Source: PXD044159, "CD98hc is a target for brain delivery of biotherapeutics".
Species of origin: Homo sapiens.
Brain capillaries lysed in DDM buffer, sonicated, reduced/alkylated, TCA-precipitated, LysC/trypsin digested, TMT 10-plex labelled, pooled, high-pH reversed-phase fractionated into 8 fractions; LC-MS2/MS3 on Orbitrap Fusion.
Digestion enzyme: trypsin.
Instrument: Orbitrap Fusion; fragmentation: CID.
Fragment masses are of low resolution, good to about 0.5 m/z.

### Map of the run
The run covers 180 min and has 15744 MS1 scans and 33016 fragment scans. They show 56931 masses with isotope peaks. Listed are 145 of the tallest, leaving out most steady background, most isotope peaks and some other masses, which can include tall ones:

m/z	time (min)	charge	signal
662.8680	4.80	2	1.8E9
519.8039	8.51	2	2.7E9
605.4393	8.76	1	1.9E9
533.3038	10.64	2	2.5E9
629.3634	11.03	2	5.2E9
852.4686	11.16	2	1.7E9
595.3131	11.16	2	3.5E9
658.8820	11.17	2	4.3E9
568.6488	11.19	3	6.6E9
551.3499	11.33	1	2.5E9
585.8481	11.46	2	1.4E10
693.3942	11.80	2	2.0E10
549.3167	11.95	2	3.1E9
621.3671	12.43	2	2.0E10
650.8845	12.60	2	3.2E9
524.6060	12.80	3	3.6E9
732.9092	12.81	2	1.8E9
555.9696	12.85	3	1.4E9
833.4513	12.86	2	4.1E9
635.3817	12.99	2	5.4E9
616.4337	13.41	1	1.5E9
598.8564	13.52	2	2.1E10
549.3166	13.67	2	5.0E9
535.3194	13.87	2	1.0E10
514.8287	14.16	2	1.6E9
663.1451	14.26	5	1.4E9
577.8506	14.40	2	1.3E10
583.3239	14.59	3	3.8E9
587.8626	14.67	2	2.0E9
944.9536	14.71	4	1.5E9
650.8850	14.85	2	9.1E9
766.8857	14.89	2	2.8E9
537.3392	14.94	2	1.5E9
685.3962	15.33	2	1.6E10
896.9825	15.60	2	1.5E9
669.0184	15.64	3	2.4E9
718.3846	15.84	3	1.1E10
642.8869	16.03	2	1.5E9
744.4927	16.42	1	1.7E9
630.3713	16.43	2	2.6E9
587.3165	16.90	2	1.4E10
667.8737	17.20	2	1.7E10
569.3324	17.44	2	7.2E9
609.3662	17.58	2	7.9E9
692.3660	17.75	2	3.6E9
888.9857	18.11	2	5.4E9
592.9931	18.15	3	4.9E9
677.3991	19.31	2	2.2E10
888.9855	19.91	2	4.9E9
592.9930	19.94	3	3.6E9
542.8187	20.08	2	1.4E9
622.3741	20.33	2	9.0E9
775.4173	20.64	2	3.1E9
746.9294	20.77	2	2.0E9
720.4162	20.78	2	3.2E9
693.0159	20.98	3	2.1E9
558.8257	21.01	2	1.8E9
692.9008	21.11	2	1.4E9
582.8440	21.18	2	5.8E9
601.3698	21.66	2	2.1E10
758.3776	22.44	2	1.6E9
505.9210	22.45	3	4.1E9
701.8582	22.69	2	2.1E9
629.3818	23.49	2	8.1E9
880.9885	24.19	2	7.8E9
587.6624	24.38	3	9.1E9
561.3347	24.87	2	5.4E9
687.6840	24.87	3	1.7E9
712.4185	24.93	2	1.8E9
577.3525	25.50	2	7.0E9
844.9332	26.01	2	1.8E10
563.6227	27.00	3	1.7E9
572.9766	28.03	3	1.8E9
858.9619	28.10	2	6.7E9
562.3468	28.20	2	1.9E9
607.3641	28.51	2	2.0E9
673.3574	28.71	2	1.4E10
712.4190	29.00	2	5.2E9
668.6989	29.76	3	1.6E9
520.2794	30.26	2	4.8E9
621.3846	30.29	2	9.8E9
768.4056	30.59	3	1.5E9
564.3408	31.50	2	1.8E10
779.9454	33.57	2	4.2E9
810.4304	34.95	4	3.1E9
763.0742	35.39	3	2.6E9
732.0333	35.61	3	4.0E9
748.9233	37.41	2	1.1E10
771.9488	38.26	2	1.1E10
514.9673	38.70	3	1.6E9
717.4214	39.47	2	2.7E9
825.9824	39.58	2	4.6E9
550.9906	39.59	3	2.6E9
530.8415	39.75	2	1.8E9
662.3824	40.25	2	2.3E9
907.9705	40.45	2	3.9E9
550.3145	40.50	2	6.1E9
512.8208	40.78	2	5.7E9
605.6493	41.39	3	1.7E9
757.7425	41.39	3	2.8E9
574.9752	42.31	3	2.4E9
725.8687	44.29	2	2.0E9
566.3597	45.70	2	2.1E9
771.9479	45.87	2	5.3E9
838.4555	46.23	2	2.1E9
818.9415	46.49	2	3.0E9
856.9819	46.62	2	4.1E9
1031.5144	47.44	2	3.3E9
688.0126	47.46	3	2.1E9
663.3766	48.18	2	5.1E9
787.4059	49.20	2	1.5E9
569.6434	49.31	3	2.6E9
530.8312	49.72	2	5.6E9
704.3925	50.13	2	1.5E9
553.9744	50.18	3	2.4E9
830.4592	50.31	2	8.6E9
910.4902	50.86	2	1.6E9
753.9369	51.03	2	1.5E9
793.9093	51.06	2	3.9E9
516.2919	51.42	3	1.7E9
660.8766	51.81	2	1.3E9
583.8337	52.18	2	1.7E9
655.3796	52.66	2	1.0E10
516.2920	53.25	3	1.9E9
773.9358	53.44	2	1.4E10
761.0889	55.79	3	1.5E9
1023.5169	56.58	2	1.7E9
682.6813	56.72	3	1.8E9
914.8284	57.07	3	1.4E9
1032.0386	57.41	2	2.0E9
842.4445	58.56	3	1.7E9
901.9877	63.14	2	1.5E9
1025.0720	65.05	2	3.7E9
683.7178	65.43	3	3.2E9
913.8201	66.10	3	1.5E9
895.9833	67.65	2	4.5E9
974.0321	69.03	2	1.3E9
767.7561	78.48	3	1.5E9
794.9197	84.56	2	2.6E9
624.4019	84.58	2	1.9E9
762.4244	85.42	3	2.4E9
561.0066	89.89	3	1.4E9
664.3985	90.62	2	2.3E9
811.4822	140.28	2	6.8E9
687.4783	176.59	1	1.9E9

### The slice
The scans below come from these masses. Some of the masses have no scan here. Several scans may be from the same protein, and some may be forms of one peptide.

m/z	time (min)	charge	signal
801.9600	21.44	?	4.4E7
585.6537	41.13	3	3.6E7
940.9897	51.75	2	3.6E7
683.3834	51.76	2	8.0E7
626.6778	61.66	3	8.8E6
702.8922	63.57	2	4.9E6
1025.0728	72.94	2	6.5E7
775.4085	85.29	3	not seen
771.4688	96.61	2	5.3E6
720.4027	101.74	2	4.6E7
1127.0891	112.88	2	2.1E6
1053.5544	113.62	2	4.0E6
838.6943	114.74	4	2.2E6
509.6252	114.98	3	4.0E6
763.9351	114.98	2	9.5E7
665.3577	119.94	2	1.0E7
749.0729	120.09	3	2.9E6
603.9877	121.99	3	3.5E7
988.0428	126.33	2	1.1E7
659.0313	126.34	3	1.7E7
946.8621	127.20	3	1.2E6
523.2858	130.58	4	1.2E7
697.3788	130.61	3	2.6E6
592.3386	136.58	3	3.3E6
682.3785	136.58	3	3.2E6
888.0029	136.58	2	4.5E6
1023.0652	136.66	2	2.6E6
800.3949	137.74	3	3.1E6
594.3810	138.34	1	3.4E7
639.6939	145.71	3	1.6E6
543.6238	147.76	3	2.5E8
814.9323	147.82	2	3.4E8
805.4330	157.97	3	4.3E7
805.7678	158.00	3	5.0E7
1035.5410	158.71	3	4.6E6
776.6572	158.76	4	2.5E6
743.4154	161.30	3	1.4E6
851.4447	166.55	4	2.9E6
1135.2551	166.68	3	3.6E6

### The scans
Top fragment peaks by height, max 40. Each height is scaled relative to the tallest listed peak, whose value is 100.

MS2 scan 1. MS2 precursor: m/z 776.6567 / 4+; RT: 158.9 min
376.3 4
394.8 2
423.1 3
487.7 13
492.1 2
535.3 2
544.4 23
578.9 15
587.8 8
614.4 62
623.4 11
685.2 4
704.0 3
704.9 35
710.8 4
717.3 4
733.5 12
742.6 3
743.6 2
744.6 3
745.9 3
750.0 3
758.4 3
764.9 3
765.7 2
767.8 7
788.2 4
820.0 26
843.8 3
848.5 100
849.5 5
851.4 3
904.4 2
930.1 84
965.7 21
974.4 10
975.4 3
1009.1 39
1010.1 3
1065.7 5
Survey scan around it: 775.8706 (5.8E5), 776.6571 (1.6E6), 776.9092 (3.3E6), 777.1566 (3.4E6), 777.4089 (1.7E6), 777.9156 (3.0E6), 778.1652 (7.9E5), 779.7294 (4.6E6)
Explained peaks: 487.7 -> b_8++ | 492.1 -> b_2 | 544.4 -> b_9++ | 587.8 -> b_10++ | 623.4 -> b_11++ | 704.9 -> b_12++ or y_21-H2O+++ | 717.3 -> b_5 | 733.5 -> b_13++ | 788.2 -> b_6 | 820.0 -> y_16++ | 848.5 -> y_17++ | 930.1 -> y_18++ | 965.7 -> y_19++ | 974.4 -> b_8 | 975.4 -> b_8 13C | 1009.1 -> y_20++ | 1065.7 -> y_21++
Rank 1: [TMT6plex]-DFPGAAGEISAYGPGLVSIAVVQDGDGRR
Estimated confidence: 0.90
Also possible: nothing close
Source protein: Band 4.1-like protein 2 (EPB41L2, O43491)

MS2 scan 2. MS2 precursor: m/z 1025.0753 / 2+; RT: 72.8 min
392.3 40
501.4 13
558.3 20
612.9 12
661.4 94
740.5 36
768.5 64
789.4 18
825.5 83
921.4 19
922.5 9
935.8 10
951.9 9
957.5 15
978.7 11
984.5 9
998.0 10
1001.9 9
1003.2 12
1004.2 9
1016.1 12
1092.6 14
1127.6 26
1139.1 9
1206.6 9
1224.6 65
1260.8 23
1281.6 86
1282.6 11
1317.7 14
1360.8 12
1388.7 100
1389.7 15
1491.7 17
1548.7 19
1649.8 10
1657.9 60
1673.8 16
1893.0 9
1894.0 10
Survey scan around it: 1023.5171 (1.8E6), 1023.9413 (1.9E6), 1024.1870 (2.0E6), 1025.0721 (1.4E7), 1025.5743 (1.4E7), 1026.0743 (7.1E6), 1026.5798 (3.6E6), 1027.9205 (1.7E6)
Explained peaks: none made
Rank 1: not identified

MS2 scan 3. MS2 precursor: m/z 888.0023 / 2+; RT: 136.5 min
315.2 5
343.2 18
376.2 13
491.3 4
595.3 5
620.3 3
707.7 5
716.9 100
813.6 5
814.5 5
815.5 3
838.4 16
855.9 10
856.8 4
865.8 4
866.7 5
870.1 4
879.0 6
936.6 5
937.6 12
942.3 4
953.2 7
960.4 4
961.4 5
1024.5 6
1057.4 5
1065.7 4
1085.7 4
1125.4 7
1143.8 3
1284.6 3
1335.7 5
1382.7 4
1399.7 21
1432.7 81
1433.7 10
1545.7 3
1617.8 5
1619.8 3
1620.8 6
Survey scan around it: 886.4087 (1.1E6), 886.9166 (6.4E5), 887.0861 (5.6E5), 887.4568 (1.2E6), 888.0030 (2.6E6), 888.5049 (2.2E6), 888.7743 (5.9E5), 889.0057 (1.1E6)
Explained peaks: 315.2 -> a_1 | 343.2 -> b_1 | 376.2 -> y_1 | 491.3 -> y_2 | 620.3 -> y_3 | 716.9 -> y_11++ | 838.4 -> y_5 | 879.0 -> precursor-H2O++ | 937.6 -> b_7 | 1024.5 -> y_7 | 1125.4 -> y_8 | 1284.6 -> b_10 | 1335.7 -> y_10 | 1382.7 -> b_11-NH3 | 1399.7 -> b_11 | 1432.7 -> y_11 | 1433.7 -> y_11 13C
Rank 1: [TMT6plex]-LPPLTADFAEDK[TMT6plex]
Estimated confidence: 0.99
Also possible: nothing close
Source protein: Albumin (ALB, P02769, Bos taurus), a common contaminant

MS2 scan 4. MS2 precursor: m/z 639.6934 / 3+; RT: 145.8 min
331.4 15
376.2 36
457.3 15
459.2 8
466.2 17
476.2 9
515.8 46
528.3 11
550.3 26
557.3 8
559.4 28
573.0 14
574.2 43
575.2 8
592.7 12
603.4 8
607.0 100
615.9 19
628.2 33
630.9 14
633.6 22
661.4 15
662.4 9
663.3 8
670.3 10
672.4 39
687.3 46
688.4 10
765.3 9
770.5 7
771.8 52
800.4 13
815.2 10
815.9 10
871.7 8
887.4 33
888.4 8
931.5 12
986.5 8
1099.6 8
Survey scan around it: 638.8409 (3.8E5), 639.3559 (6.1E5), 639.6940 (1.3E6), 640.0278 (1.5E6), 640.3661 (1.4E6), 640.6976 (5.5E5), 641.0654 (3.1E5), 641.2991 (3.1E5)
Explained peaks: 459.2 -> y_4 | 466.2 -> b_6++ | 476.2 -> b_2 | 515.8 -> b_7++ | 550.3 -> b_8-H2O++ | 559.4 -> b_8++ | 574.2 -> y_5 | 575.2 -> y_5 13C | 607.0 -> b_9-H2O++ | 615.9 -> b_9++ | 633.6 -> precursor-H2O+++ | 670.3 -> y_6-NH3 | 672.4 -> b_10++ | 687.3 -> y_6 | 688.4 -> y_6 13C | 800.4 -> y_7 | 815.2 -> b_13++ | 887.4 -> y_8 | 888.4 -> y_8 13C | 931.5 -> b_6 | 986.5 -> y_9 | 1099.6 -> b_8-H2O
Rank 1: [TMT6plex]-FVPETQVSLLDNGLR
Estimated confidence: 0.99
Also possible: nothing close
Source protein: Cytochrome b-c1 complex subunit 1, mitochondrial (UQCRC1, P31930)

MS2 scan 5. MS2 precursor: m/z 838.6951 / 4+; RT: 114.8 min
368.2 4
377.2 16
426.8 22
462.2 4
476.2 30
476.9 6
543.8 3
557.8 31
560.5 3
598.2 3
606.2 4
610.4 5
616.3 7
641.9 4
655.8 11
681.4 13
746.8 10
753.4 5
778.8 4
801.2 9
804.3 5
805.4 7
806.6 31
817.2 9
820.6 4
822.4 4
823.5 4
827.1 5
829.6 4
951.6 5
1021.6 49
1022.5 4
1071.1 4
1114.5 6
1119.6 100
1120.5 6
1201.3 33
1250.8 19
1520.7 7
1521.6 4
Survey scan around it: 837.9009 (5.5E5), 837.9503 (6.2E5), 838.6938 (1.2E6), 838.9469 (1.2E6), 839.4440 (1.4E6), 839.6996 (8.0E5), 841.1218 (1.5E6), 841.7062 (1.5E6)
Explained peaks: 377.2 -> b_5++ | 426.8 -> b_6++ | 476.2 -> b_7++ | 557.8 -> b_8++ | 598.2 -> b_4-H2O | 616.3 -> b_4 | 655.8 -> b_10++ | 681.4 -> y_15+++ | 746.8 -> y_17+++ | 753.4 -> b_5 | 801.2 -> y_18+++ | 951.6 -> b_7 | 1021.6 -> y_15++ | 1071.1 -> y_16++ | 1114.5 -> b_8 | 1119.6 -> y_17++ | 1201.3 -> y_18++ | 1250.8 -> y_19++
Rank 1: [TMT6plex]-NNASHVVYPVPGNLEEEEWVRPVMK[TMT6plex]
Estimated confidence: 0.90
Also possible: nothing close
Source protein: SWI/SNF complex subunit SMARCC2 (SMARCC2, Q8TAQ2)

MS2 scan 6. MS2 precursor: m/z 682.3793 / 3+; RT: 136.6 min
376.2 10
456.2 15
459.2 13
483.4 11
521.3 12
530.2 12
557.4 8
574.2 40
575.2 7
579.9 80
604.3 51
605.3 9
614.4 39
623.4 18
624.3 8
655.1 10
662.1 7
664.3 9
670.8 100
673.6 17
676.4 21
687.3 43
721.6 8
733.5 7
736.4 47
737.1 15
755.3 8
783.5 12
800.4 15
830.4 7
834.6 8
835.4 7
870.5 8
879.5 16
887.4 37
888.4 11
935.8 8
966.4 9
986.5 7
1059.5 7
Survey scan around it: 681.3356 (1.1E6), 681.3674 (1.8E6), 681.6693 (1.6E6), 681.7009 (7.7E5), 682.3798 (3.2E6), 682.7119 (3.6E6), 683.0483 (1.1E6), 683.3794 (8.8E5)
Relative to scan 4, the neutral mass is about 128.06 Da heavier. Shared peaks include scan 4's y_4, y_5, y_6, y_7, y_8 and y_9. Moved by the same mass, divided by the ion's charge: scan 4's b_2 to 604.3 (b_3 here), b_6 to 1059.5 (b_7 here), b_6++ to 530.2 (b_7++ here), b_7++ to 579.9 (b_8++ here), b_8++ to 623.4 (b_9++ here).
Explained peaks: 459.2 -> y_4 | 530.2 -> b_7++ | 574.2 -> y_5 | 575.2 -> y_5 13C | 579.9 -> b_8++ | 604.3 -> b_3 | 605.3 -> b_3 13C | 614.4 -> b_9-H2O++ | 623.4 -> b_9++ | 664.3 -> y_12-NH3++ or y_12-H2O++ | 670.8 -> b_10-H2O++ | 676.4 -> precursor-H2O+++ | 687.3 -> y_6 | 721.6 -> y_13++ | 736.4 -> b_11++ | 800.4 -> y_7 | 830.4 -> b_5 | 879.5 -> b_14++ | 887.4 -> y_8 | 888.4 -> y_8 13C | 935.8 -> b_15++ | 986.5 -> y_9 | 1059.5 -> b_7
Rank 1: [TMT6plex]-QFVPETQVSLLDNGLR
Estimated confidence: 0.99
Also possible: nothing close
Source protein: Cytochrome b-c1 complex subunit 1, mitochondrial (UQCRC1, P31930)

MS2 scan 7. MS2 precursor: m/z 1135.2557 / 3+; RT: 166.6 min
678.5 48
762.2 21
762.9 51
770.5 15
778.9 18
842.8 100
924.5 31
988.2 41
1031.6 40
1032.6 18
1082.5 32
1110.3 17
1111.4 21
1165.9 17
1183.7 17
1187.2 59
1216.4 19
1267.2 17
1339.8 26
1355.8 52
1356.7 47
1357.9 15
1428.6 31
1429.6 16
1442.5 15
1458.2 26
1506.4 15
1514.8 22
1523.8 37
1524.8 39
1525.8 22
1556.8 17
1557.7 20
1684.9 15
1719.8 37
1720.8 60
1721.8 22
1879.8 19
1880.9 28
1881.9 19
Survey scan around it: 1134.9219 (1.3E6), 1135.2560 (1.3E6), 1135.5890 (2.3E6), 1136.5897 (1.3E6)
Explained peaks: 762.9 -> y_12++ | 778.9 -> b_15++ | 924.5 -> y_14++ | 1031.6 -> y_7 | 1032.6 -> y_7 13C | 1082.5 -> b_9 or y_18++ | 1111.4 -> y_19++ | 1183.7 -> b_10 | 1187.2 -> b_22++ | 1267.2 -> y_22++ | 1339.8 -> y_10-NH3 | 1356.7 -> y_10 | 1357.9 -> y_10 13C | 1428.6 -> b_13 | 1429.6 -> b_13 13C | 1458.2 -> b_27++ | 1514.8 -> b_28++ | 1524.8 -> y_12 | 1525.8 -> y_12 13C | 1556.8 -> b_15 | 1557.7 -> b_15 13C | 1684.9 -> y_13 | 1719.8 -> b_16 | 1879.8 -> b_17
Rank 1: [TMT6plex]-LLEGDGGPNTGGMGAYC[Carbamidomethyl]PAPQ[Deamidated]VSNDLLLK[TMT6plex]
Estimated confidence: 0.65
Also possible: [TMT6plex]-LLEGDGGPNTGGMGAYC[Carbamidomethyl]PAPQVSN[Deamidated]DLLLK[TMT6plex] (0.10); something else (0.25)
Source protein: Trifunctional purine biosynthetic protein adenosine-3 (GART, P22102), if the peptide is right

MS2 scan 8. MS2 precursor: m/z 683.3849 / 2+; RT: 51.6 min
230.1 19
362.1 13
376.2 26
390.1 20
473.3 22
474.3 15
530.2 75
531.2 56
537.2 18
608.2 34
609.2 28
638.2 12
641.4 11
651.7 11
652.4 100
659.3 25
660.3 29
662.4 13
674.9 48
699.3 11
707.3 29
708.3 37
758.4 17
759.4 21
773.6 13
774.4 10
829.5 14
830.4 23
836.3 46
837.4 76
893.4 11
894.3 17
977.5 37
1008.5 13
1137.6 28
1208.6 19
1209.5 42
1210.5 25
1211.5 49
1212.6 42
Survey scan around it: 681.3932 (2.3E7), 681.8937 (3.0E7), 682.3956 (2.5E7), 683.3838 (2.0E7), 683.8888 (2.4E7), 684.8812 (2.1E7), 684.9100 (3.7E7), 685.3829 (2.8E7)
Explained peaks: 362.1 -> a_1 | 376.2 -> y_1 | 390.1 -> b_1 | 473.3 -> y_2 | 530.2 -> y_3 | 537.2 -> b_2 | 608.2 -> b_3 | 641.4 -> y_4-H2O | 659.3 -> y_4 | 707.3 -> b_4 | 758.4 -> y_5 | 829.5 -> y_6 | 836.3 -> b_5 | 893.4 -> b_6
Rank 1: [TMT6plex]-C[Carbamidomethyl]FAVEGPK[TMT6plex]
Estimated confidence: 0.99
Also possible: nothing close
Source protein: Albumin (ALB, P02769, Bos taurus), a common contaminant

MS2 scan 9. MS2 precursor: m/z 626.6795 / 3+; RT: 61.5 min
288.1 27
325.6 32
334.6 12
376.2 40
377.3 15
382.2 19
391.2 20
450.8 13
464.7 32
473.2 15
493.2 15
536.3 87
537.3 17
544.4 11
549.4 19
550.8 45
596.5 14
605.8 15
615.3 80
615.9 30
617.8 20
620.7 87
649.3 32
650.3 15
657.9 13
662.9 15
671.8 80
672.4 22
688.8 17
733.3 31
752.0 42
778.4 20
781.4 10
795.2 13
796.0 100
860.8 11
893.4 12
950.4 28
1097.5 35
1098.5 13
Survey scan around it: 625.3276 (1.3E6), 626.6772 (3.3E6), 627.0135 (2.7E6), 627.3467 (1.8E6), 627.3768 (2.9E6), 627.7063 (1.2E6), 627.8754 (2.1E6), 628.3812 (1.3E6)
Explained peaks: 334.6 -> b_4++ | 376.2 -> y_1 | 391.2 -> b_5++ | 464.7 -> b_6++ | 493.2 -> b_7++ | 536.3 -> y_2 | 537.3 -> y_2 13C | 549.4 -> y_7++ or b_3-H2O | 550.8 -> b_8++ | 605.8 -> y_8++ | 615.3 -> b_9++ | 620.7 -> precursor-H2O+++ | 649.3 -> y_3 | 662.9 -> b_10-H2O++ | 671.8 -> b_10++ | 752.0 -> b_11++ | 778.4 -> y_4 | 781.4 -> b_5 or y_11++ | 893.4 -> y_5 | 950.4 -> y_6 | 1097.5 -> y_7 | 1098.5 -> y_7 13C
Rank 1: [TMT6plex]-SLHTLFGDELC[Carbamidomethyl]K[TMT6plex]
Estimated confidence: 0.99
Also possible: nothing close
Source protein: Albumin (ALB, P02769, Bos taurus), a common contaminant

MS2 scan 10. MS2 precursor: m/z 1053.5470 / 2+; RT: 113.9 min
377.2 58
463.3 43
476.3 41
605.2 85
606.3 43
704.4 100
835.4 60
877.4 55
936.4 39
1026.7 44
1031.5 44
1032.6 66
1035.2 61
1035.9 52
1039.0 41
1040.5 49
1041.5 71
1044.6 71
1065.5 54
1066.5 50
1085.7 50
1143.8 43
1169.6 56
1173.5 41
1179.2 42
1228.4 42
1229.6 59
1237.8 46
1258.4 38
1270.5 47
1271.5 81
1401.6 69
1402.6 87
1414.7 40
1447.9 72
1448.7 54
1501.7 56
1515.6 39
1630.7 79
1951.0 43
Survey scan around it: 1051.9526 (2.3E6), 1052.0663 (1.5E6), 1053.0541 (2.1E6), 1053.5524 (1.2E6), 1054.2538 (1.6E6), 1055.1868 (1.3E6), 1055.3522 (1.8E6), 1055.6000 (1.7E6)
Explained peaks: none made
Rank 1: no reliable match

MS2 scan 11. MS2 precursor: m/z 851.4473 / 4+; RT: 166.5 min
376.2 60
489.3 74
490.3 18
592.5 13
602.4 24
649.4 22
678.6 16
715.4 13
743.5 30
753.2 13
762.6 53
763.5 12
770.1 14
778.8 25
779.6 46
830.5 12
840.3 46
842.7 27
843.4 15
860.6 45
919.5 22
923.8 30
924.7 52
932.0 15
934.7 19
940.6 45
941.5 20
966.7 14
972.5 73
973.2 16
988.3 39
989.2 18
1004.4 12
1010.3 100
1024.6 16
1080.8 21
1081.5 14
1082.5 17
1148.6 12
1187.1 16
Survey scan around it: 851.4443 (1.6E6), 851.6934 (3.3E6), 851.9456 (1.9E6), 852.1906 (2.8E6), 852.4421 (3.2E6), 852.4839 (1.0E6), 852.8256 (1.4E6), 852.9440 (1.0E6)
Explained peaks: 376.2 -> y_1 | 489.3 -> y_2 | 490.3 -> y_2 13C | 592.5 -> b_10++ | 602.4 -> y_3 | 649.4 -> b_12++ | 678.6 -> y_10++ | 715.4 -> y_4 | 743.5 -> b_14++ | 762.6 -> y_12++ | 770.1 -> b_15-H2O++ | 778.8 -> b_15++ | 830.5 -> y_5 | 842.7 -> y_13++ | 843.4 -> a_7 | 860.6 -> b_16++ | 923.8 -> y_14++ | 940.6 -> b_17++ | 988.3 -> y_16++ | 1024.6 -> b_19++ | 1082.5 -> b_9 | 1187.1 -> b_22++
Rank 1: [TMT6plex]-LLEGDGGPNTGGMGAYC[Carbamidomethyl]PAPQVSNDLLLK[TMT6plex]
Estimated confidence: 0.90
Also possible: nothing close
Source protein: Trifunctional purine biosynthetic protein adenosine-3 (GART, P22102)

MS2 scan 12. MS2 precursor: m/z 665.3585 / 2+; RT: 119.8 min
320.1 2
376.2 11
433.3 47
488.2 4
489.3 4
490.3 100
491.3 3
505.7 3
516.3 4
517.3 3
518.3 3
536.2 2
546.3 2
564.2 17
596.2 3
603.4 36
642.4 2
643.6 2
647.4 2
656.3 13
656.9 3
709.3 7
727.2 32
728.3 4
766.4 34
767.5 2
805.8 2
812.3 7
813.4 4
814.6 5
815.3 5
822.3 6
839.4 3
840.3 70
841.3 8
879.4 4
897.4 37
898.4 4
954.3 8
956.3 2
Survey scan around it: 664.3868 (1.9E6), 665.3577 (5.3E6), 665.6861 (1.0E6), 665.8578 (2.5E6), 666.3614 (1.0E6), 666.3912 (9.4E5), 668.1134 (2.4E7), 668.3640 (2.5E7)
Explained peaks: 320.1 -> b_3 | 376.2 -> y_1 | 433.3 -> y_2 | 490.3 -> y_3 | 491.3 -> y_3 13C | 536.2 -> a_5 | 546.3 -> b_5-H2O | 564.2 -> b_5 | 603.4 -> y_4 | 656.3 -> precursor-H2O++ | 709.3 -> b_6-H2O | 727.2 -> b_6 | 728.3 -> b_6 13C | 766.4 -> y_5 | 767.5 -> y_5 13C | 812.3 -> a_7 | 822.3 -> b_7-H2O | 840.3 -> b_7 | 841.3 -> b_7 13C | 879.4 -> b_8-H2O | 897.4 -> b_8 or y_6 | 954.3 -> b_9
Rank 1: GFDLMYIGGK[TMT6plex]
Estimated confidence: 0.99
Also possible: nothing close
Source protein: Nephronectin (NPNT, Q6UXI9)

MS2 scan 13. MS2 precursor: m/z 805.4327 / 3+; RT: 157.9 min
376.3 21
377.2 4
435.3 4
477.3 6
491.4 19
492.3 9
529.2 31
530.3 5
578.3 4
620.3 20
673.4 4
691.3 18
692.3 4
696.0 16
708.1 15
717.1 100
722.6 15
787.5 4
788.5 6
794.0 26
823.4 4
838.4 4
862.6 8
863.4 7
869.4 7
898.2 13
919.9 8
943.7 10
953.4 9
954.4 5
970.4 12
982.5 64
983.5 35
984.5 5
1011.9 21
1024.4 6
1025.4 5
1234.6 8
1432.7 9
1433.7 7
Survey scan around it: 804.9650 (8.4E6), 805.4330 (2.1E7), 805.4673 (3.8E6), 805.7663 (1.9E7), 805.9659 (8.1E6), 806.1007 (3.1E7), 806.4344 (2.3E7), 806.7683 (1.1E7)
Compared with scan 3, this peptide measures about 639.29 Da heavier. Shared peaks include that scan's y_1, y_2, y_3, y_5, y_7, y_11 and y_11++. Moved by the same mass: scan 3's b_1 to 982.5 (b_7 here).
Explained peaks: 376.3 -> y_1 | 377.2 -> y_1 13C | 435.3 -> b_6++ | 477.3 -> y_6++ | 491.4 -> y_2 | 529.2 -> b_3 | 530.3 -> b_3 13C | 620.3 -> y_3 | 673.4 -> y_4-H2O | 691.3 -> y_4 | 692.3 -> y_4 13C | 696.0 -> b_11++ | 708.1 -> y_11-H2O++ | 717.1 -> y_11++ | 722.6 -> b_12-H2O++ | 838.4 -> y_5 | 862.6 -> b_14++ | 869.4 -> b_6 | 898.2 -> b_15++ | 943.7 -> y_15++ | 953.4 -> y_6 | 954.4 -> y_6 13C | 982.5 -> b_7 | 983.5 -> b_7 13C | 1024.4 -> y_7 | 1432.7 -> y_11 | 1433.7 -> y_11 13C
Rank 1: [TMT6plex]-DAIPENLPPLTADFAEDK[TMT6plex]
Estimated confidence: 0.99
Also possible: nothing close
Source protein: Albumin (ALB, P02769, Bos taurus), a common contaminant

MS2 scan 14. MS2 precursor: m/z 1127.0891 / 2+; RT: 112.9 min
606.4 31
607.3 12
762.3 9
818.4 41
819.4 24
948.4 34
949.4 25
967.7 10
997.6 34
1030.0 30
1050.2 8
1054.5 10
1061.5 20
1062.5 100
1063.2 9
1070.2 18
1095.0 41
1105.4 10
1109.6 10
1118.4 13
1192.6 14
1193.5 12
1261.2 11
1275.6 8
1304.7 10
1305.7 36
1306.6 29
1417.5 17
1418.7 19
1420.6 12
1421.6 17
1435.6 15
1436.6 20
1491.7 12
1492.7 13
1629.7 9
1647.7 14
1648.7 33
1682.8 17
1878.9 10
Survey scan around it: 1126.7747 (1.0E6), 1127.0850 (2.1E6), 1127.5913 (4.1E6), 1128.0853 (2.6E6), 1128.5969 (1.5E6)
Explained peaks: 606.4 -> y_3 | 762.3 -> b_4 | 818.4 -> y_5 | 819.4 -> y_5 13C | 948.4 -> b_6 | 949.4 -> b_6 13C | 1061.5 -> b_7 | 1192.6 -> y_8 | 1193.5 -> y_8 13C | 1305.7 -> y_9 | 1306.6 -> y_9 13C | 1420.6 -> y_10 | 1435.6 -> b_10 | 1491.7 -> y_11 | 1492.7 -> y_11 13C | 1629.7 -> b_12-H2O | 1647.7 -> b_12
Rank 1: [TMT6plex]-FTFHADIC[Carbamidomethyl]TLPDTEK[TMT6plex]
Estimated confidence: 0.90
Also possible: nothing close
Source protein: Albumin (ALB, P02769, Bos taurus), a common contaminant

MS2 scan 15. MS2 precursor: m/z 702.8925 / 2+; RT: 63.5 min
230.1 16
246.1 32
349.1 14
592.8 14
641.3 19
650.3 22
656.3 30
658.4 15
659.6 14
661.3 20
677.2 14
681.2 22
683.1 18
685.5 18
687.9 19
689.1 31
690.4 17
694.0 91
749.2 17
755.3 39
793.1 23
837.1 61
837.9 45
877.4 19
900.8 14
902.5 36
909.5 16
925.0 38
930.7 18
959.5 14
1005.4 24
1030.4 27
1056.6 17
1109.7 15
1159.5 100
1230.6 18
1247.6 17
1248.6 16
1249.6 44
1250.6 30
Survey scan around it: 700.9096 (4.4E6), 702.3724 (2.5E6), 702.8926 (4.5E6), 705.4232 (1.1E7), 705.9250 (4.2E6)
Explained peaks: 246.1 -> y_2 | 650.3 -> y_6 | 656.3 -> b_4 | 694.0 -> precursor-H2O++ | 749.2 -> y_7 | 755.3 -> b_5 | 877.4 -> y_8 | 902.5 -> b_6 | 959.5 -> b_7 | 1005.4 -> y_9 | 1030.4 -> b_8 | 1159.5 -> b_9 | 1230.6 -> b_10
Rank 1: [TMT6plex]-GIQQVFGAEAR
Estimated confidence: 0.99
Also possible: nothing close
Source protein: GTPase IMAP family member 8 (GIMAP8, Q8ND71)

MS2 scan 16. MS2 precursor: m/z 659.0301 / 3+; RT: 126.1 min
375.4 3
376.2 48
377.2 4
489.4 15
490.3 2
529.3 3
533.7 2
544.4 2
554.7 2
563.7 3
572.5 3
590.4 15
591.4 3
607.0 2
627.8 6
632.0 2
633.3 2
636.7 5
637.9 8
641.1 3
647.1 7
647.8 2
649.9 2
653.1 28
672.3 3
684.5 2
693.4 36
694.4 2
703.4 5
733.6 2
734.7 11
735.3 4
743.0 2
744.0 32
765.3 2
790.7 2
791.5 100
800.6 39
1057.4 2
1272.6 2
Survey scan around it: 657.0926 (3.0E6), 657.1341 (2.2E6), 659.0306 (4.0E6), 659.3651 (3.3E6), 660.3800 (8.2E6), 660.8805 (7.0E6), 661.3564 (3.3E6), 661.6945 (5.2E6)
Explained peaks: 376.2 -> y_1 | 377.2 -> y_1 13C | 489.4 -> y_2 | 490.3 -> y_2 13C | 529.3 -> b_7++ | 563.7 -> b_8-H2O++ | 572.5 -> y_3-H2O | 590.4 -> y_3 | 591.4 -> y_3 13C | 627.8 -> b_9-H2O++ | 636.7 -> b_9++ | 693.4 -> b_10++ | 703.4 -> y_4 | 744.0 -> b_11++ | 791.5 -> b_12-H2O++ | 800.6 -> b_12++ | 1057.4 -> b_7 | 1272.6 -> b_9
Rank 1: [TMT6plex]-YIFSDDSSQLTIK[TMT6plex]
Estimated confidence: 0.99
Also possible: nothing close
Source protein: Neural cell adhesion molecule 1 (NCAM1, P13591)

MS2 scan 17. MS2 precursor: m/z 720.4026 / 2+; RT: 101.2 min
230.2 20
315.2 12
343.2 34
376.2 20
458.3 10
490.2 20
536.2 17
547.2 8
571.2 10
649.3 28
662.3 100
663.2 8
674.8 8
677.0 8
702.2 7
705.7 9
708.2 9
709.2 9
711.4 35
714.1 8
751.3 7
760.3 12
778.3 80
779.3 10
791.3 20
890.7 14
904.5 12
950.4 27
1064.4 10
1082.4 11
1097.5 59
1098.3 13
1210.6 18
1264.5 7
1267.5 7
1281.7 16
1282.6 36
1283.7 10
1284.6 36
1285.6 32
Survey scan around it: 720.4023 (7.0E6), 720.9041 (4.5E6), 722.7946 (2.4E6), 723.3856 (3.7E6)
Against scan 9, the neutral mass is about 438.23 Da lighter. The peaks in common include scan 9's y_1, y_2, y_3, y_4, y_6 and y_7.
Explained peaks: 315.2 -> a_1 | 343.2 -> b_1 | 376.2 -> y_1 | 490.2 -> b_2 | 536.2 -> y_2 | 547.2 -> b_3 | 649.3 -> y_3 | 662.3 -> b_4 | 663.2 -> b_4 13C | 711.4 -> precursor-H2O++ | 760.3 -> y_4-H2O | 778.3 -> y_4 | 779.3 -> y_4 13C | 791.3 -> b_5 | 904.5 -> b_6 | 950.4 -> y_6 | 1064.4 -> b_7 | 1097.5 -> y_7 | 1098.3 -> y_7 13C
Rank 1: [TMT6plex]-LFGDELC[Carbamidomethyl]K[TMT6plex]
Estimated confidence: 0.99
Also possible: nothing close
Source protein: Albumin (ALB, P02769, Bos taurus), a common contaminant

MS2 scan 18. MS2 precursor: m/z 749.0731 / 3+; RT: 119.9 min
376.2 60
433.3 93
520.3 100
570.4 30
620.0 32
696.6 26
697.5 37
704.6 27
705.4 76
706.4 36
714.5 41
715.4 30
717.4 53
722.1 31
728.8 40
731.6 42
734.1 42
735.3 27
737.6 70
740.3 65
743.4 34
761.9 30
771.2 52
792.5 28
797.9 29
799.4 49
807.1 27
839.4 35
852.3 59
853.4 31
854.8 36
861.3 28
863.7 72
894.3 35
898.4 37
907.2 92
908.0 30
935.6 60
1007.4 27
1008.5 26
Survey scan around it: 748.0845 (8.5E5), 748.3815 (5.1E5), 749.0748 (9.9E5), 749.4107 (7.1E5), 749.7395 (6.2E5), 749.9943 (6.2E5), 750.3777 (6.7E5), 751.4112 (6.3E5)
Explained peaks: 376.2 -> y_1 | 433.3 -> y_2 | 520.3 -> y_3 | 620.0 -> y_10++ | 697.5 -> b_14++ | 704.6 -> y_12++ | 705.4 -> y_5 | 706.4 -> y_5 13C | 743.4 -> precursor-H2O+++ | 761.9 -> y_13++ or b_15-H2O++ | 771.2 -> b_15++ | 799.4 -> b_16++ | 852.3 -> y_6 | 853.4 -> y_6 13C | 863.7 -> b_17++ | 894.3 -> b_9 | 907.2 -> b_18++ | 935.6 -> b_19++ | 1007.4 -> b_10
Rank 1: VHLSTGELGIIDSAFGQSGK[TMT6plex]
Estimated confidence: 0.99
Also possible: nothing close
Source protein: Selenocysteine-specific elongation factor (EEFSEC, P57772)

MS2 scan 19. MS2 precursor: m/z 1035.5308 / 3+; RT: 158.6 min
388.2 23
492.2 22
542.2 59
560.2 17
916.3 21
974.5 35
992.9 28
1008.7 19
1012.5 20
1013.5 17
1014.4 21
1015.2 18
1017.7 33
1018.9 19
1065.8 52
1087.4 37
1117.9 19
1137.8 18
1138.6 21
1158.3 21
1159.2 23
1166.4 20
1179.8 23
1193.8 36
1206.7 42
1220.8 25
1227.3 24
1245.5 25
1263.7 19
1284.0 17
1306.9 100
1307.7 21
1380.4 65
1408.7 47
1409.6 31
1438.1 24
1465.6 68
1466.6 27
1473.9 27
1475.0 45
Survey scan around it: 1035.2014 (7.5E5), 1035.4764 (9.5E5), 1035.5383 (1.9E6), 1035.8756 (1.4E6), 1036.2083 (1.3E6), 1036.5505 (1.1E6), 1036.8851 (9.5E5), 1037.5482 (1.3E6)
Explained peaks: 388.2 -> y_3 | 492.2 -> b_2 | 542.2 -> y_5-H2O | 560.2 -> y_5 | 916.3 -> b_17++ | 974.5 -> b_8 | 1065.8 -> y_21++ | 1087.4 -> b_9 | 1193.8 -> y_24++ | 1220.8 -> y_25-H2O++ | 1245.5 -> b_11 | 1263.7 -> b_24-H2O++ | 1306.9 -> y_27++ | 1380.4 -> y_28++ | 1408.7 -> b_12 | 1409.6 -> b_12 13C | 1465.6 -> b_13 | 1466.6 -> b_13 13C
Rank 1: [TMT6plex]-DFPGAAGEISAYGPGLVSIAVVQDGDGRR via the M+1 peak
Estimated confidence: 0.45
Also possible: [TMT6plex]-DFPGAAGEISAYGPGLVSIAVVQ[Deamidated]DGDGRR (0.30); something else (0.25)
Source protein: Band 4.1-like protein 2 (EPB41L2, O43491), if the peptide is right

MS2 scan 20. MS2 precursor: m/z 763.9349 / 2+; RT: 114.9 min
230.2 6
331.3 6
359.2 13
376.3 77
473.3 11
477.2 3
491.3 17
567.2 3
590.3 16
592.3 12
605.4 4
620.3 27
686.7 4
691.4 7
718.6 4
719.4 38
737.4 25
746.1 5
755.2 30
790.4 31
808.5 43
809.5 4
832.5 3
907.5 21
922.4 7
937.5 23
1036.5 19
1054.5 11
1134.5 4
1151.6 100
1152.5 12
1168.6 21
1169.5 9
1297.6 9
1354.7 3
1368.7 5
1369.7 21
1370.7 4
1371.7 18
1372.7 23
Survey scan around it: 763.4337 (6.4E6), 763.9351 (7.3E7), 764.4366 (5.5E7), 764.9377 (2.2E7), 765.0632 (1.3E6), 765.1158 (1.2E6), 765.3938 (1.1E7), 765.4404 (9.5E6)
Explained peaks: 331.3 -> a_1 | 359.2 -> b_1 | 376.3 -> y_1 | 473.3 -> b_2 or y_2-H2O | 491.3 -> y_2 | 590.3 -> y_3 | 592.3 -> a_3 | 620.3 -> b_3 | 691.4 -> a_4 | 719.4 -> b_4 | 737.4 -> y_4 | 755.2 -> precursor-H2O++ | 790.4 -> b_5 | 808.5 -> y_5 | 809.5 -> y_5 13C | 907.5 -> y_6 | 937.5 -> b_6 | 1036.5 -> b_7 | 1054.5 -> y_7 | 1134.5 -> b_8-NH3 | 1151.6 -> b_8 | 1152.5 -> b_8 13C | 1168.6 -> y_8 | 1169.5 -> y_8 13C
Rank 1: [TMT6plex]-ENFVAFVDK[TMT6plex]
Estimated confidence: 0.99
Also possible: nothing close
Source protein: Albumin (ALB, P02769, Bos taurus), a common contaminant

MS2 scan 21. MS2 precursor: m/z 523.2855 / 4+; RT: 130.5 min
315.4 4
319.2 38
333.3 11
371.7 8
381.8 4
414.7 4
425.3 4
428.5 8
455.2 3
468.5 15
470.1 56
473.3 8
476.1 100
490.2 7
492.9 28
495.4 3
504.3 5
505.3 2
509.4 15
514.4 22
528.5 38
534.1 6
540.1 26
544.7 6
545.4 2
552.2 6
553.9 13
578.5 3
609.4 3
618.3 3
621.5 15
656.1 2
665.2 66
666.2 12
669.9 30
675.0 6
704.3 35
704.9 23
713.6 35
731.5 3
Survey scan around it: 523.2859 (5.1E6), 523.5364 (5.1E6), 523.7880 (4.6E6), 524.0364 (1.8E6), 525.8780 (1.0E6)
Explained peaks: 333.3 -> b_6++ | 371.7 -> y_4++ | 425.3 -> b_8++ | 428.5 -> y_5++ | 455.2 -> b_4 | 473.3 -> y_2 | 476.1 -> y_10+++ | 492.9 -> y_6++ | 509.4 -> b_9-H2O++ | 528.5 -> y_7++ | 540.1 -> b_14+++ or y_12-H2O+++ | 552.2 -> b_5 | 553.9 -> b_10++ | 618.3 -> b_11++ | 621.5 -> y_8++ | 665.2 -> b_6 or y_9++ | 675.0 -> b_12++ | 713.6 -> y_10++ | 731.5 -> b_13++
Rank 1: DSHDPLPSWAELLRPK[TMT6plex]
Estimated confidence: 0.99
Also possible: nothing close
Source protein: Pre-B-cell leukemia transcription factor-interacting protein 1 (PBXIP1, Q96AQ6)

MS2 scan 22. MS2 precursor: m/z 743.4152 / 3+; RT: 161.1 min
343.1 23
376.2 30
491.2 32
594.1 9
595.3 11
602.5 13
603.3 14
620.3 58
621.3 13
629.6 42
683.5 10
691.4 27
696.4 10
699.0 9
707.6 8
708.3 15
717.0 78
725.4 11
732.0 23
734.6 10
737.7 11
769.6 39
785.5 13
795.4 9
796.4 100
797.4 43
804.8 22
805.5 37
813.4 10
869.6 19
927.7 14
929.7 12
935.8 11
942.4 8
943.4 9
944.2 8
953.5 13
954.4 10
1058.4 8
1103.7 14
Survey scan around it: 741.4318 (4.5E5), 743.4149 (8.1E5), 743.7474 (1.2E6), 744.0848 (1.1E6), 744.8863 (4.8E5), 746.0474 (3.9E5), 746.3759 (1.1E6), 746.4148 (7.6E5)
Compared with scan 13, this peptide measures about 186.05 Da lighter. Recurring here: scan 13's y_1, y_2, y_3, y_4, y_6, y_11++ and y_15++. Moved by the same mass, divided by the ion's charge: that scan's b_3 to 343.1 (b_1 here), b_6 to 683.5 (b_4 here), b_7 to 796.4 (b_5 here), b_14++ to 769.6 (b_12++ here), b_15++ to 804.8 (b_13++ here).
Explained peaks: 343.1 -> b_1 | 376.2 -> y_1 | 491.2 -> y_2 | 603.3 -> y_3-NH3 or b_9++ | 620.3 -> y_3 | 621.3 -> y_3 13C | 629.6 -> b_10-H2O++ | 683.5 -> b_4 | 691.4 -> y_4 | 717.0 -> y_11++ | 737.7 -> precursor-H2O+++ | 769.6 -> b_12++ | 796.4 -> b_5 | 797.4 -> b_5 13C | 804.8 -> b_13++ | 869.6 -> b_14++ | 943.4 -> y_15++ | 953.5 -> y_6 | 954.4 -> y_6 13C | 1103.7 -> b_8
Rank 1: [TMT6plex]-IPENLPPLTADFAEDK[TMT6plex]
Estimated confidence: 0.99
Also possible: nothing close
Source protein: Albumin (ALB, P02769, Bos taurus), a common contaminant

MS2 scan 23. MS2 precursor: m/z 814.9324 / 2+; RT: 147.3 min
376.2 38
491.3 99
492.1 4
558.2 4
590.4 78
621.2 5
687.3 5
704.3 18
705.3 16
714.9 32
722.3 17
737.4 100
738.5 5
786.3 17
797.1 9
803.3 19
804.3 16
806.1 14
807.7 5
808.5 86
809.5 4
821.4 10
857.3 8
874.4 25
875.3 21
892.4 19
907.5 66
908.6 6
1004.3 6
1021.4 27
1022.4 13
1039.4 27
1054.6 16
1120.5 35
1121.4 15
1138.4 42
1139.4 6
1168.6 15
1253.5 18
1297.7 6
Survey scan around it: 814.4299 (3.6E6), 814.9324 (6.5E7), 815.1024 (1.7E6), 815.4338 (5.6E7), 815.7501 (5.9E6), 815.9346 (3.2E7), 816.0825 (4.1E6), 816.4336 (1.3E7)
Relative to scan 20, the neutral mass is about 102.00 Da heavier. Shared peaks include that scan's y_1, y_2, y_3, y_4, y_5, y_6, y_7 and y_8. Moved by the same mass: that scan's b_3 to 722.3 (b_6 here), b_4 to 821.4 (b_7 here), b_5 to 892.4 (b_8 here), b_6 to 1039.4 (b_9 here), b_7 to 1138.4 (b_10 here).
Explained peaks: 376.2 -> y_1 | 491.3 -> y_2 | 492.1 -> y_2 13C | 558.2 -> b_5-NH3 | 590.4 -> y_3 | 704.3 -> b_6-H2O | 714.9 -> y_10++ | 722.3 -> b_6 | 737.4 -> y_4 | 738.5 -> y_4 13C | 803.3 -> b_7-H2O | 806.1 -> precursor-H2O++ | 808.5 -> y_5 | 809.5 -> y_5 13C | 821.4 -> b_7 | 874.4 -> b_8-H2O | 892.4 -> b_8 | 907.5 -> y_6 | 908.6 -> y_6 13C | 1021.4 -> b_9-H2O | 1039.4 -> b_9 | 1054.6 -> y_7 | 1120.5 -> b_10-H2O | 1121.4 -> b_10-H2O 13C | 1138.4 -> b_10 | 1139.4 -> b_10 13C | 1168.6 -> y_8 | 1253.5 -> b_11 | 1297.7 -> y_9
Rank 1: TVMENFVAFVDK[TMT6plex]
Estimated confidence: 0.99
Also possible: nothing close
Source protein: Albumin (ALB, P02769, Bos taurus), a common contaminant

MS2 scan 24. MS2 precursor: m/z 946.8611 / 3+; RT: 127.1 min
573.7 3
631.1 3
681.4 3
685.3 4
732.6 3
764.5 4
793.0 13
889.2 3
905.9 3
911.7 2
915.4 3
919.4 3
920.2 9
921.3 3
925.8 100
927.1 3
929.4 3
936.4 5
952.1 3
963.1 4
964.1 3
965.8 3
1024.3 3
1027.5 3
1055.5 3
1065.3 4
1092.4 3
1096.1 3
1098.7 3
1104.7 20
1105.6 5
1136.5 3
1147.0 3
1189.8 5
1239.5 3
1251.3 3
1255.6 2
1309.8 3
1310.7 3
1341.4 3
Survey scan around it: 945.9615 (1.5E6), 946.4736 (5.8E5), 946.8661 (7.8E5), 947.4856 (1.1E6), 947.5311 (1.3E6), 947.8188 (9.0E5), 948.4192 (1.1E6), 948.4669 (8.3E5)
Explained peaks: 793.0 -> b_5 | 936.4 -> y_8 | 963.1 -> b_7 | 964.1 -> b_7 13C
Rank 1: [TMT6plex]-EASM[Oxidation]EGIVTIVGLK[TMT6plex]PETTYAVR
Estimated confidence: 0.90
Also possible: nothing close
Source protein: Neural cell adhesion molecule 1 (NCAM1, P13591)

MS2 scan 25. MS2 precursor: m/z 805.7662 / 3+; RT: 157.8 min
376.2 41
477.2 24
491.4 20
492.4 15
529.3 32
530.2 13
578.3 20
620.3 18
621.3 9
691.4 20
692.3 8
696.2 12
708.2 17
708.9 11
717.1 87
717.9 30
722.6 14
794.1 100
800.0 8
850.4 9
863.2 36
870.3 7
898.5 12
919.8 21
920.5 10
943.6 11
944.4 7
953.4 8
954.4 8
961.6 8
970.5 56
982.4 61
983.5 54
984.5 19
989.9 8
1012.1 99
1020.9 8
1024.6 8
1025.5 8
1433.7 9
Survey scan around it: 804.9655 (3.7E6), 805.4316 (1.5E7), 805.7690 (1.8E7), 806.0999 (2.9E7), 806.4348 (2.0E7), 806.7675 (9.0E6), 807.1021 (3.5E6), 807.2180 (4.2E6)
Relative to scan 13, this peptide measures about 1.00 Da heavier. Shared peaks include scan 13's y_1, y_2, y_3, y_4, y_6, y_6++, y_7 and y_11++.
Explained peaks: 376.2 -> y_1 | 477.2 -> y_6++ | 491.4 -> y_2 | 529.3 -> b_3 | 530.2 -> b_3 13C | 620.3 -> y_3 | 621.3 -> y_3 13C | 691.4 -> y_4 | 692.3 -> y_4 13C | 696.2 -> b_11++ | 717.1 -> y_11++ | 800.0 -> precursor-H2O+++ | 863.2 -> b_14++ | 870.3 -> b_6 | 898.5 -> b_15++ | 953.4 -> y_6 | 954.4 -> b_16-H2O++ or b_16-NH3++ | 1020.9 -> b_17++ | 1024.6 -> y_7
Rank 1: [TMT6plex]-DAIPEN[Deamidated]LPPLTADFAEDK[TMT6plex]
Estimated confidence: 0.75
Also possible: something else (0.25)
Source protein: Albumin (ALB, P02769, Bos taurus), a common contaminant, if the peptide is right

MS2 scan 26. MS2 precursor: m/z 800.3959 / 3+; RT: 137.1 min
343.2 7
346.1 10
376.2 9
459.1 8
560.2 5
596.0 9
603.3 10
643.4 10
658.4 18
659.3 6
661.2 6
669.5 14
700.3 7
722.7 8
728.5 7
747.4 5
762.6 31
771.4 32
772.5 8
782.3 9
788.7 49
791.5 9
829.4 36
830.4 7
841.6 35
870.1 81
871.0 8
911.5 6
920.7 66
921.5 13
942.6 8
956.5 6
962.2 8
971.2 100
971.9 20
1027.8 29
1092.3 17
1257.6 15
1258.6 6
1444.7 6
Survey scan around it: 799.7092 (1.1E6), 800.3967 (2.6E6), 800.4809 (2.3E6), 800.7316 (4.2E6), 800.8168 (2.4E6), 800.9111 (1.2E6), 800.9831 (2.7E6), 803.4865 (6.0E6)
Explained peaks: 346.1 -> b_3 | 376.2 -> y_1 | 459.1 -> b_4 | 560.2 -> b_5 | 596.0 -> y_8++ | 643.4 -> b_6-H2O | 661.2 -> b_6 | 669.5 -> y_9++ | 700.3 -> b_7-H2O | 728.5 -> y_17+++ | 762.6 -> y_10++ | 771.4 -> y_18+++ | 841.6 -> y_12++ | 870.1 -> y_13++ | 911.5 -> y_14-H2O++ | 920.7 -> y_14++ | 956.5 -> y_6 | 962.2 -> y_15-H2O++ | 971.2 -> y_15++ | 1027.8 -> y_16++ | 1092.3 -> y_17++
Rank 1: SEEITTGSAWFSFLESHNK[TMT6plex]
Estimated confidence: 0.99
Also possible: nothing close
Source protein: Astrocytic phosphoprotein PEA-15 (PEA15, Q15121)

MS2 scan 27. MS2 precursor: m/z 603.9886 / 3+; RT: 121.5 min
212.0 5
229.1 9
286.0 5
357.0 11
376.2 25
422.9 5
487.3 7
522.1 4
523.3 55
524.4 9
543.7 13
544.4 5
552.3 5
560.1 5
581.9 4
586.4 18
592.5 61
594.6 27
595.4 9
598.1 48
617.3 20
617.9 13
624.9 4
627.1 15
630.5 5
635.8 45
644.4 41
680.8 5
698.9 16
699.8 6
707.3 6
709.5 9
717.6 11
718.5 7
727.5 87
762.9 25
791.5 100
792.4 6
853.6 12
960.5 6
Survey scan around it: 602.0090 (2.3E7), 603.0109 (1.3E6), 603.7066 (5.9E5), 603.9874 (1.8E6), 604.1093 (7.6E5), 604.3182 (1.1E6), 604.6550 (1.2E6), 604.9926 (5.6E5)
Explained peaks: 212.0 -> b_2-NH3 | 229.1 -> b_2 | 286.0 -> b_3 | 357.0 -> b_4 or y_7-H2O+++ | 376.2 -> y_1 | 422.9 -> y_5++ | 487.3 -> y_6++ | 523.3 -> y_2 | 524.4 -> y_2 13C | 552.3 -> b_10++ | 598.1 -> precursor-H2O+++ | 617.3 -> y_8++ | 635.8 -> b_12-H2O++ or b_12-NH3++ | 644.4 -> b_12++ | 698.9 -> y_9++ | 717.6 -> b_13++ | 727.5 -> y_10++ | 762.9 -> y_11++ | 791.5 -> y_12++
Rank 1: NNGAGYFLEHLAFK[TMT6plex]
Estimated confidence: 0.99
Also possible: nothing close
Source protein: Cytochrome b-c1 complex subunit 1, mitochondrial (UQCRC1, P31930)

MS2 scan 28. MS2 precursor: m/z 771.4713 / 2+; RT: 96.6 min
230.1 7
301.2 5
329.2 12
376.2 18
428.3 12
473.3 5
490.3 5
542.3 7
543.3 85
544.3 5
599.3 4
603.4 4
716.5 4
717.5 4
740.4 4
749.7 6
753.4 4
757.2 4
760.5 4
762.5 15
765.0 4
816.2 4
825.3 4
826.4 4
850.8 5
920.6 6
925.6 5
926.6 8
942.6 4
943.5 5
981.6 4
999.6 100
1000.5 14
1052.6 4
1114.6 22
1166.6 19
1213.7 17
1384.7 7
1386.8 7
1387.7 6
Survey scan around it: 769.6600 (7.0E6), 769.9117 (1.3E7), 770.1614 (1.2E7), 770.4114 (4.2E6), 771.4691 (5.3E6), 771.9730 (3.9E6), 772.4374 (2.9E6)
Explained peaks: 301.2 -> a_1 | 329.2 -> b_1 | 376.2 -> y_1 | 428.3 -> b_2 | 473.3 -> y_2-NH3 | 490.3 -> y_2 | 543.3 -> b_3 | 544.3 -> b_3 13C | 603.4 -> y_3 | 716.5 -> y_4 | 762.5 -> precursor-H2O++ | 826.4 -> b_6 | 925.6 -> y_6-NH3 | 942.6 -> y_6 | 981.6 -> y_7-H2O | 999.6 -> y_7 | 1000.5 -> y_7 13C | 1052.6 -> b_8 | 1114.6 -> y_8 | 1166.6 -> b_9 | 1213.7 -> y_9
Rank 1: [TMT6plex]-VVN[Deamidated]GPEILNK[TMT6plex]
Estimated confidence: 0.95
Also possible: nothing close
Source protein: Vesicle-fusing ATPase (NSF, P46459)

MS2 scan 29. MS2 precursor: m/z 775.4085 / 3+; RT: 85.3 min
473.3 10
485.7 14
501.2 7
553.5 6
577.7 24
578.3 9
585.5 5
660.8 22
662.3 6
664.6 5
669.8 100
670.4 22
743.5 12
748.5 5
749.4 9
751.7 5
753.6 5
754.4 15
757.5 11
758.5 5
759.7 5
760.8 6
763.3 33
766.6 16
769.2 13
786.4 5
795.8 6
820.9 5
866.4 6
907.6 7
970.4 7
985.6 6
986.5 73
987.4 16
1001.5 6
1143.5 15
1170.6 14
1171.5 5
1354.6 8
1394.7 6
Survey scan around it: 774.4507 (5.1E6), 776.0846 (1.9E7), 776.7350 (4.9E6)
Explained peaks: 473.3 -> y_2 | 485.7 -> y_7++ | 577.7 -> y_9++ | 660.8 -> y_11-H2O++ | 669.8 -> y_11++ | 760.8 -> b_14-H2O++ | 786.4 -> y_5 | 970.4 -> y_7 | 986.5 -> b_8 | 987.4 -> b_8 13C | 1170.6 -> b_10 | 1171.5 -> b_10 13C | 1354.6 -> b_12
Rank 1: [TMT6plex]-MGPSSSPIPSPSPSPTDPK[TMT6plex]
Estimated confidence: 0.90
Also possible: nothing close
Source protein: Protein kinase C gamma type (PRKCG, P05129)

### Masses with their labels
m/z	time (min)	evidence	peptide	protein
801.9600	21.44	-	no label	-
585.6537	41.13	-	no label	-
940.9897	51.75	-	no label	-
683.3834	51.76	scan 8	[TMT6plex]-C[Carbamidomethyl]FAVEGPK[TMT6plex]	ALB of Bos taurus, a contaminant
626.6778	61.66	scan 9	[TMT6plex]-SLHTLFGDELC[Carbamidomethyl]K[TMT6plex]	ALB of Bos taurus, a contaminant
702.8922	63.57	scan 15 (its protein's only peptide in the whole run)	[TMT6plex]-GIQQVFGAEAR	GIMAP8 (rests on one peptide)
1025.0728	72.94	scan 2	no label	-
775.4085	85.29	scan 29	[TMT6plex]-MGPSSSPIPSPSPSPTDPK[TMT6plex]	PRKCG
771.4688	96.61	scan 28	[TMT6plex]-VVN[Deamidated]GPEILNK[TMT6plex]	NSF
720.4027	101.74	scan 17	[TMT6plex]-LFGDELC[Carbamidomethyl]K[TMT6plex]	ALB of Bos taurus, a contaminant
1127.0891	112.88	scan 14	[TMT6plex]-FTFHADIC[Carbamidomethyl]TLPDTEK[TMT6plex]	ALB of Bos taurus, a contaminant
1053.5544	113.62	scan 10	no label	-
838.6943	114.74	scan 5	[TMT6plex]-NNASHVVYPVPGNLEEEEWVRPVMK[TMT6plex]	SMARCC2
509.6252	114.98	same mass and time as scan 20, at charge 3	[TMT6plex]-ENFVAFVDK[TMT6plex]	ALB of Bos taurus, a contaminant
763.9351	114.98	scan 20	[TMT6plex]-ENFVAFVDK[TMT6plex]	ALB of Bos taurus, a contaminant
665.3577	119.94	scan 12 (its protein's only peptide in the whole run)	GFDLMYIGGK[TMT6plex]	NPNT (rests on one peptide)
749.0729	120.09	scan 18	VHLSTGELGIIDSAFGQSGK[TMT6plex]	EEFSEC
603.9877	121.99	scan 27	NNGAGYFLEHLAFK[TMT6plex]	UQCRC1
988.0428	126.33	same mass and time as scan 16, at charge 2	[TMT6plex]-YIFSDDSSQLTIK[TMT6plex]	NCAM1
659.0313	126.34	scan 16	[TMT6plex]-YIFSDDSSQLTIK[TMT6plex]	NCAM1
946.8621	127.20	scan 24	[TMT6plex]-EASM[Oxidation]EGIVTIVGLK[TMT6plex]PETTYAVR	NCAM1
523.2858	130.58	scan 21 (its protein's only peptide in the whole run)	DSHDPLPSWAELLRPK[TMT6plex]	PBXIP1 (rests on one peptide)
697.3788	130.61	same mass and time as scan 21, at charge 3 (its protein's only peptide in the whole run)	DSHDPLPSWAELLRPK[TMT6plex]	PBXIP1 (rests on one peptide)
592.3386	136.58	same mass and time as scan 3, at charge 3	[TMT6plex]-LPPLTADFAEDK[TMT6plex]	ALB of Bos taurus, a contaminant
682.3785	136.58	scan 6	[TMT6plex]-QFVPETQVSLLDNGLR	UQCRC1
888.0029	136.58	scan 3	[TMT6plex]-LPPLTADFAEDK[TMT6plex]	ALB of Bos taurus, a contaminant
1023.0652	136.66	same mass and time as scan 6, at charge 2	[TMT6plex]-QFVPETQVSLLDNGLR	UQCRC1
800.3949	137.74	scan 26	SEEITTGSAWFSFLESHNK[TMT6plex]	PEA15
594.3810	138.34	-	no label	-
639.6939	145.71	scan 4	[TMT6plex]-FVPETQVSLLDNGLR	UQCRC1
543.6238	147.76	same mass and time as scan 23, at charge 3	TVMENFVAFVDK[TMT6plex]	ALB of Bos taurus, a contaminant
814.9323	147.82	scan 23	TVMENFVAFVDK[TMT6plex]	ALB of Bos taurus, a contaminant
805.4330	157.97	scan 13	[TMT6plex]-DAIPENLPPLTADFAEDK[TMT6plex]	ALB of Bos taurus, a contaminant
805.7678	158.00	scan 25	[TMT6plex]-DAIPEN[Deamidated]LPPLTADFAEDK[TMT6plex] (uncertain)	ALB of Bos taurus, a contaminant, if the peptide is right
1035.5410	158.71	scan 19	[TMT6plex]-DFPGAAGEISAYGPGLVSIAVVQDGDGRR via the M+1 peak (only a guess)	EPB41L2, if the peptide is right
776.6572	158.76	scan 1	[TMT6plex]-DFPGAAGEISAYGPGLVSIAVVQDGDGRR	EPB41L2
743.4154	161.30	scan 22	[TMT6plex]-IPENLPPLTADFAEDK[TMT6plex]	ALB of Bos taurus, a contaminant
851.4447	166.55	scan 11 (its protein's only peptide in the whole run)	[TMT6plex]-LLEGDGGPNTGGMGAYC[Carbamidomethyl]PAPQVSNDLLLK[TMT6plex]	GART (rests on one peptide)
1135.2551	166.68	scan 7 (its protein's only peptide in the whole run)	[TMT6plex]-LLEGDGGPNTGGMGAYC[Carbamidomethyl]PAPQ[Deamidated]VSNDLLLK[TMT6plex] (uncertain)	GART, if the peptide is right (rests on one peptide)

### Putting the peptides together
- Scans 3, 8, 9, 13, 14, 17, 20, 22 and 23: 9 peptides of Albumin (ALB, P02769, Bos taurus), a common contaminant. These scans cover residues 89-100, 319-336, 530-544, 569-580 and 590-597 of its 607 residues. Scan 25 may belong here too.
- Scans 4, 6 and 27: 3 peptides of Cytochrome b-c1 complex subunit 1, mitochondrial (UQCRC1, P31930). These scans cover residues 43-58 and 86-99 of its 480 residues.
- Scans 16 and 24: 2 peptides of Neural cell adhesion molecule 1 (NCAM1, P13591). These scans cover residues 263-275 and 564-585 of its 858 residues.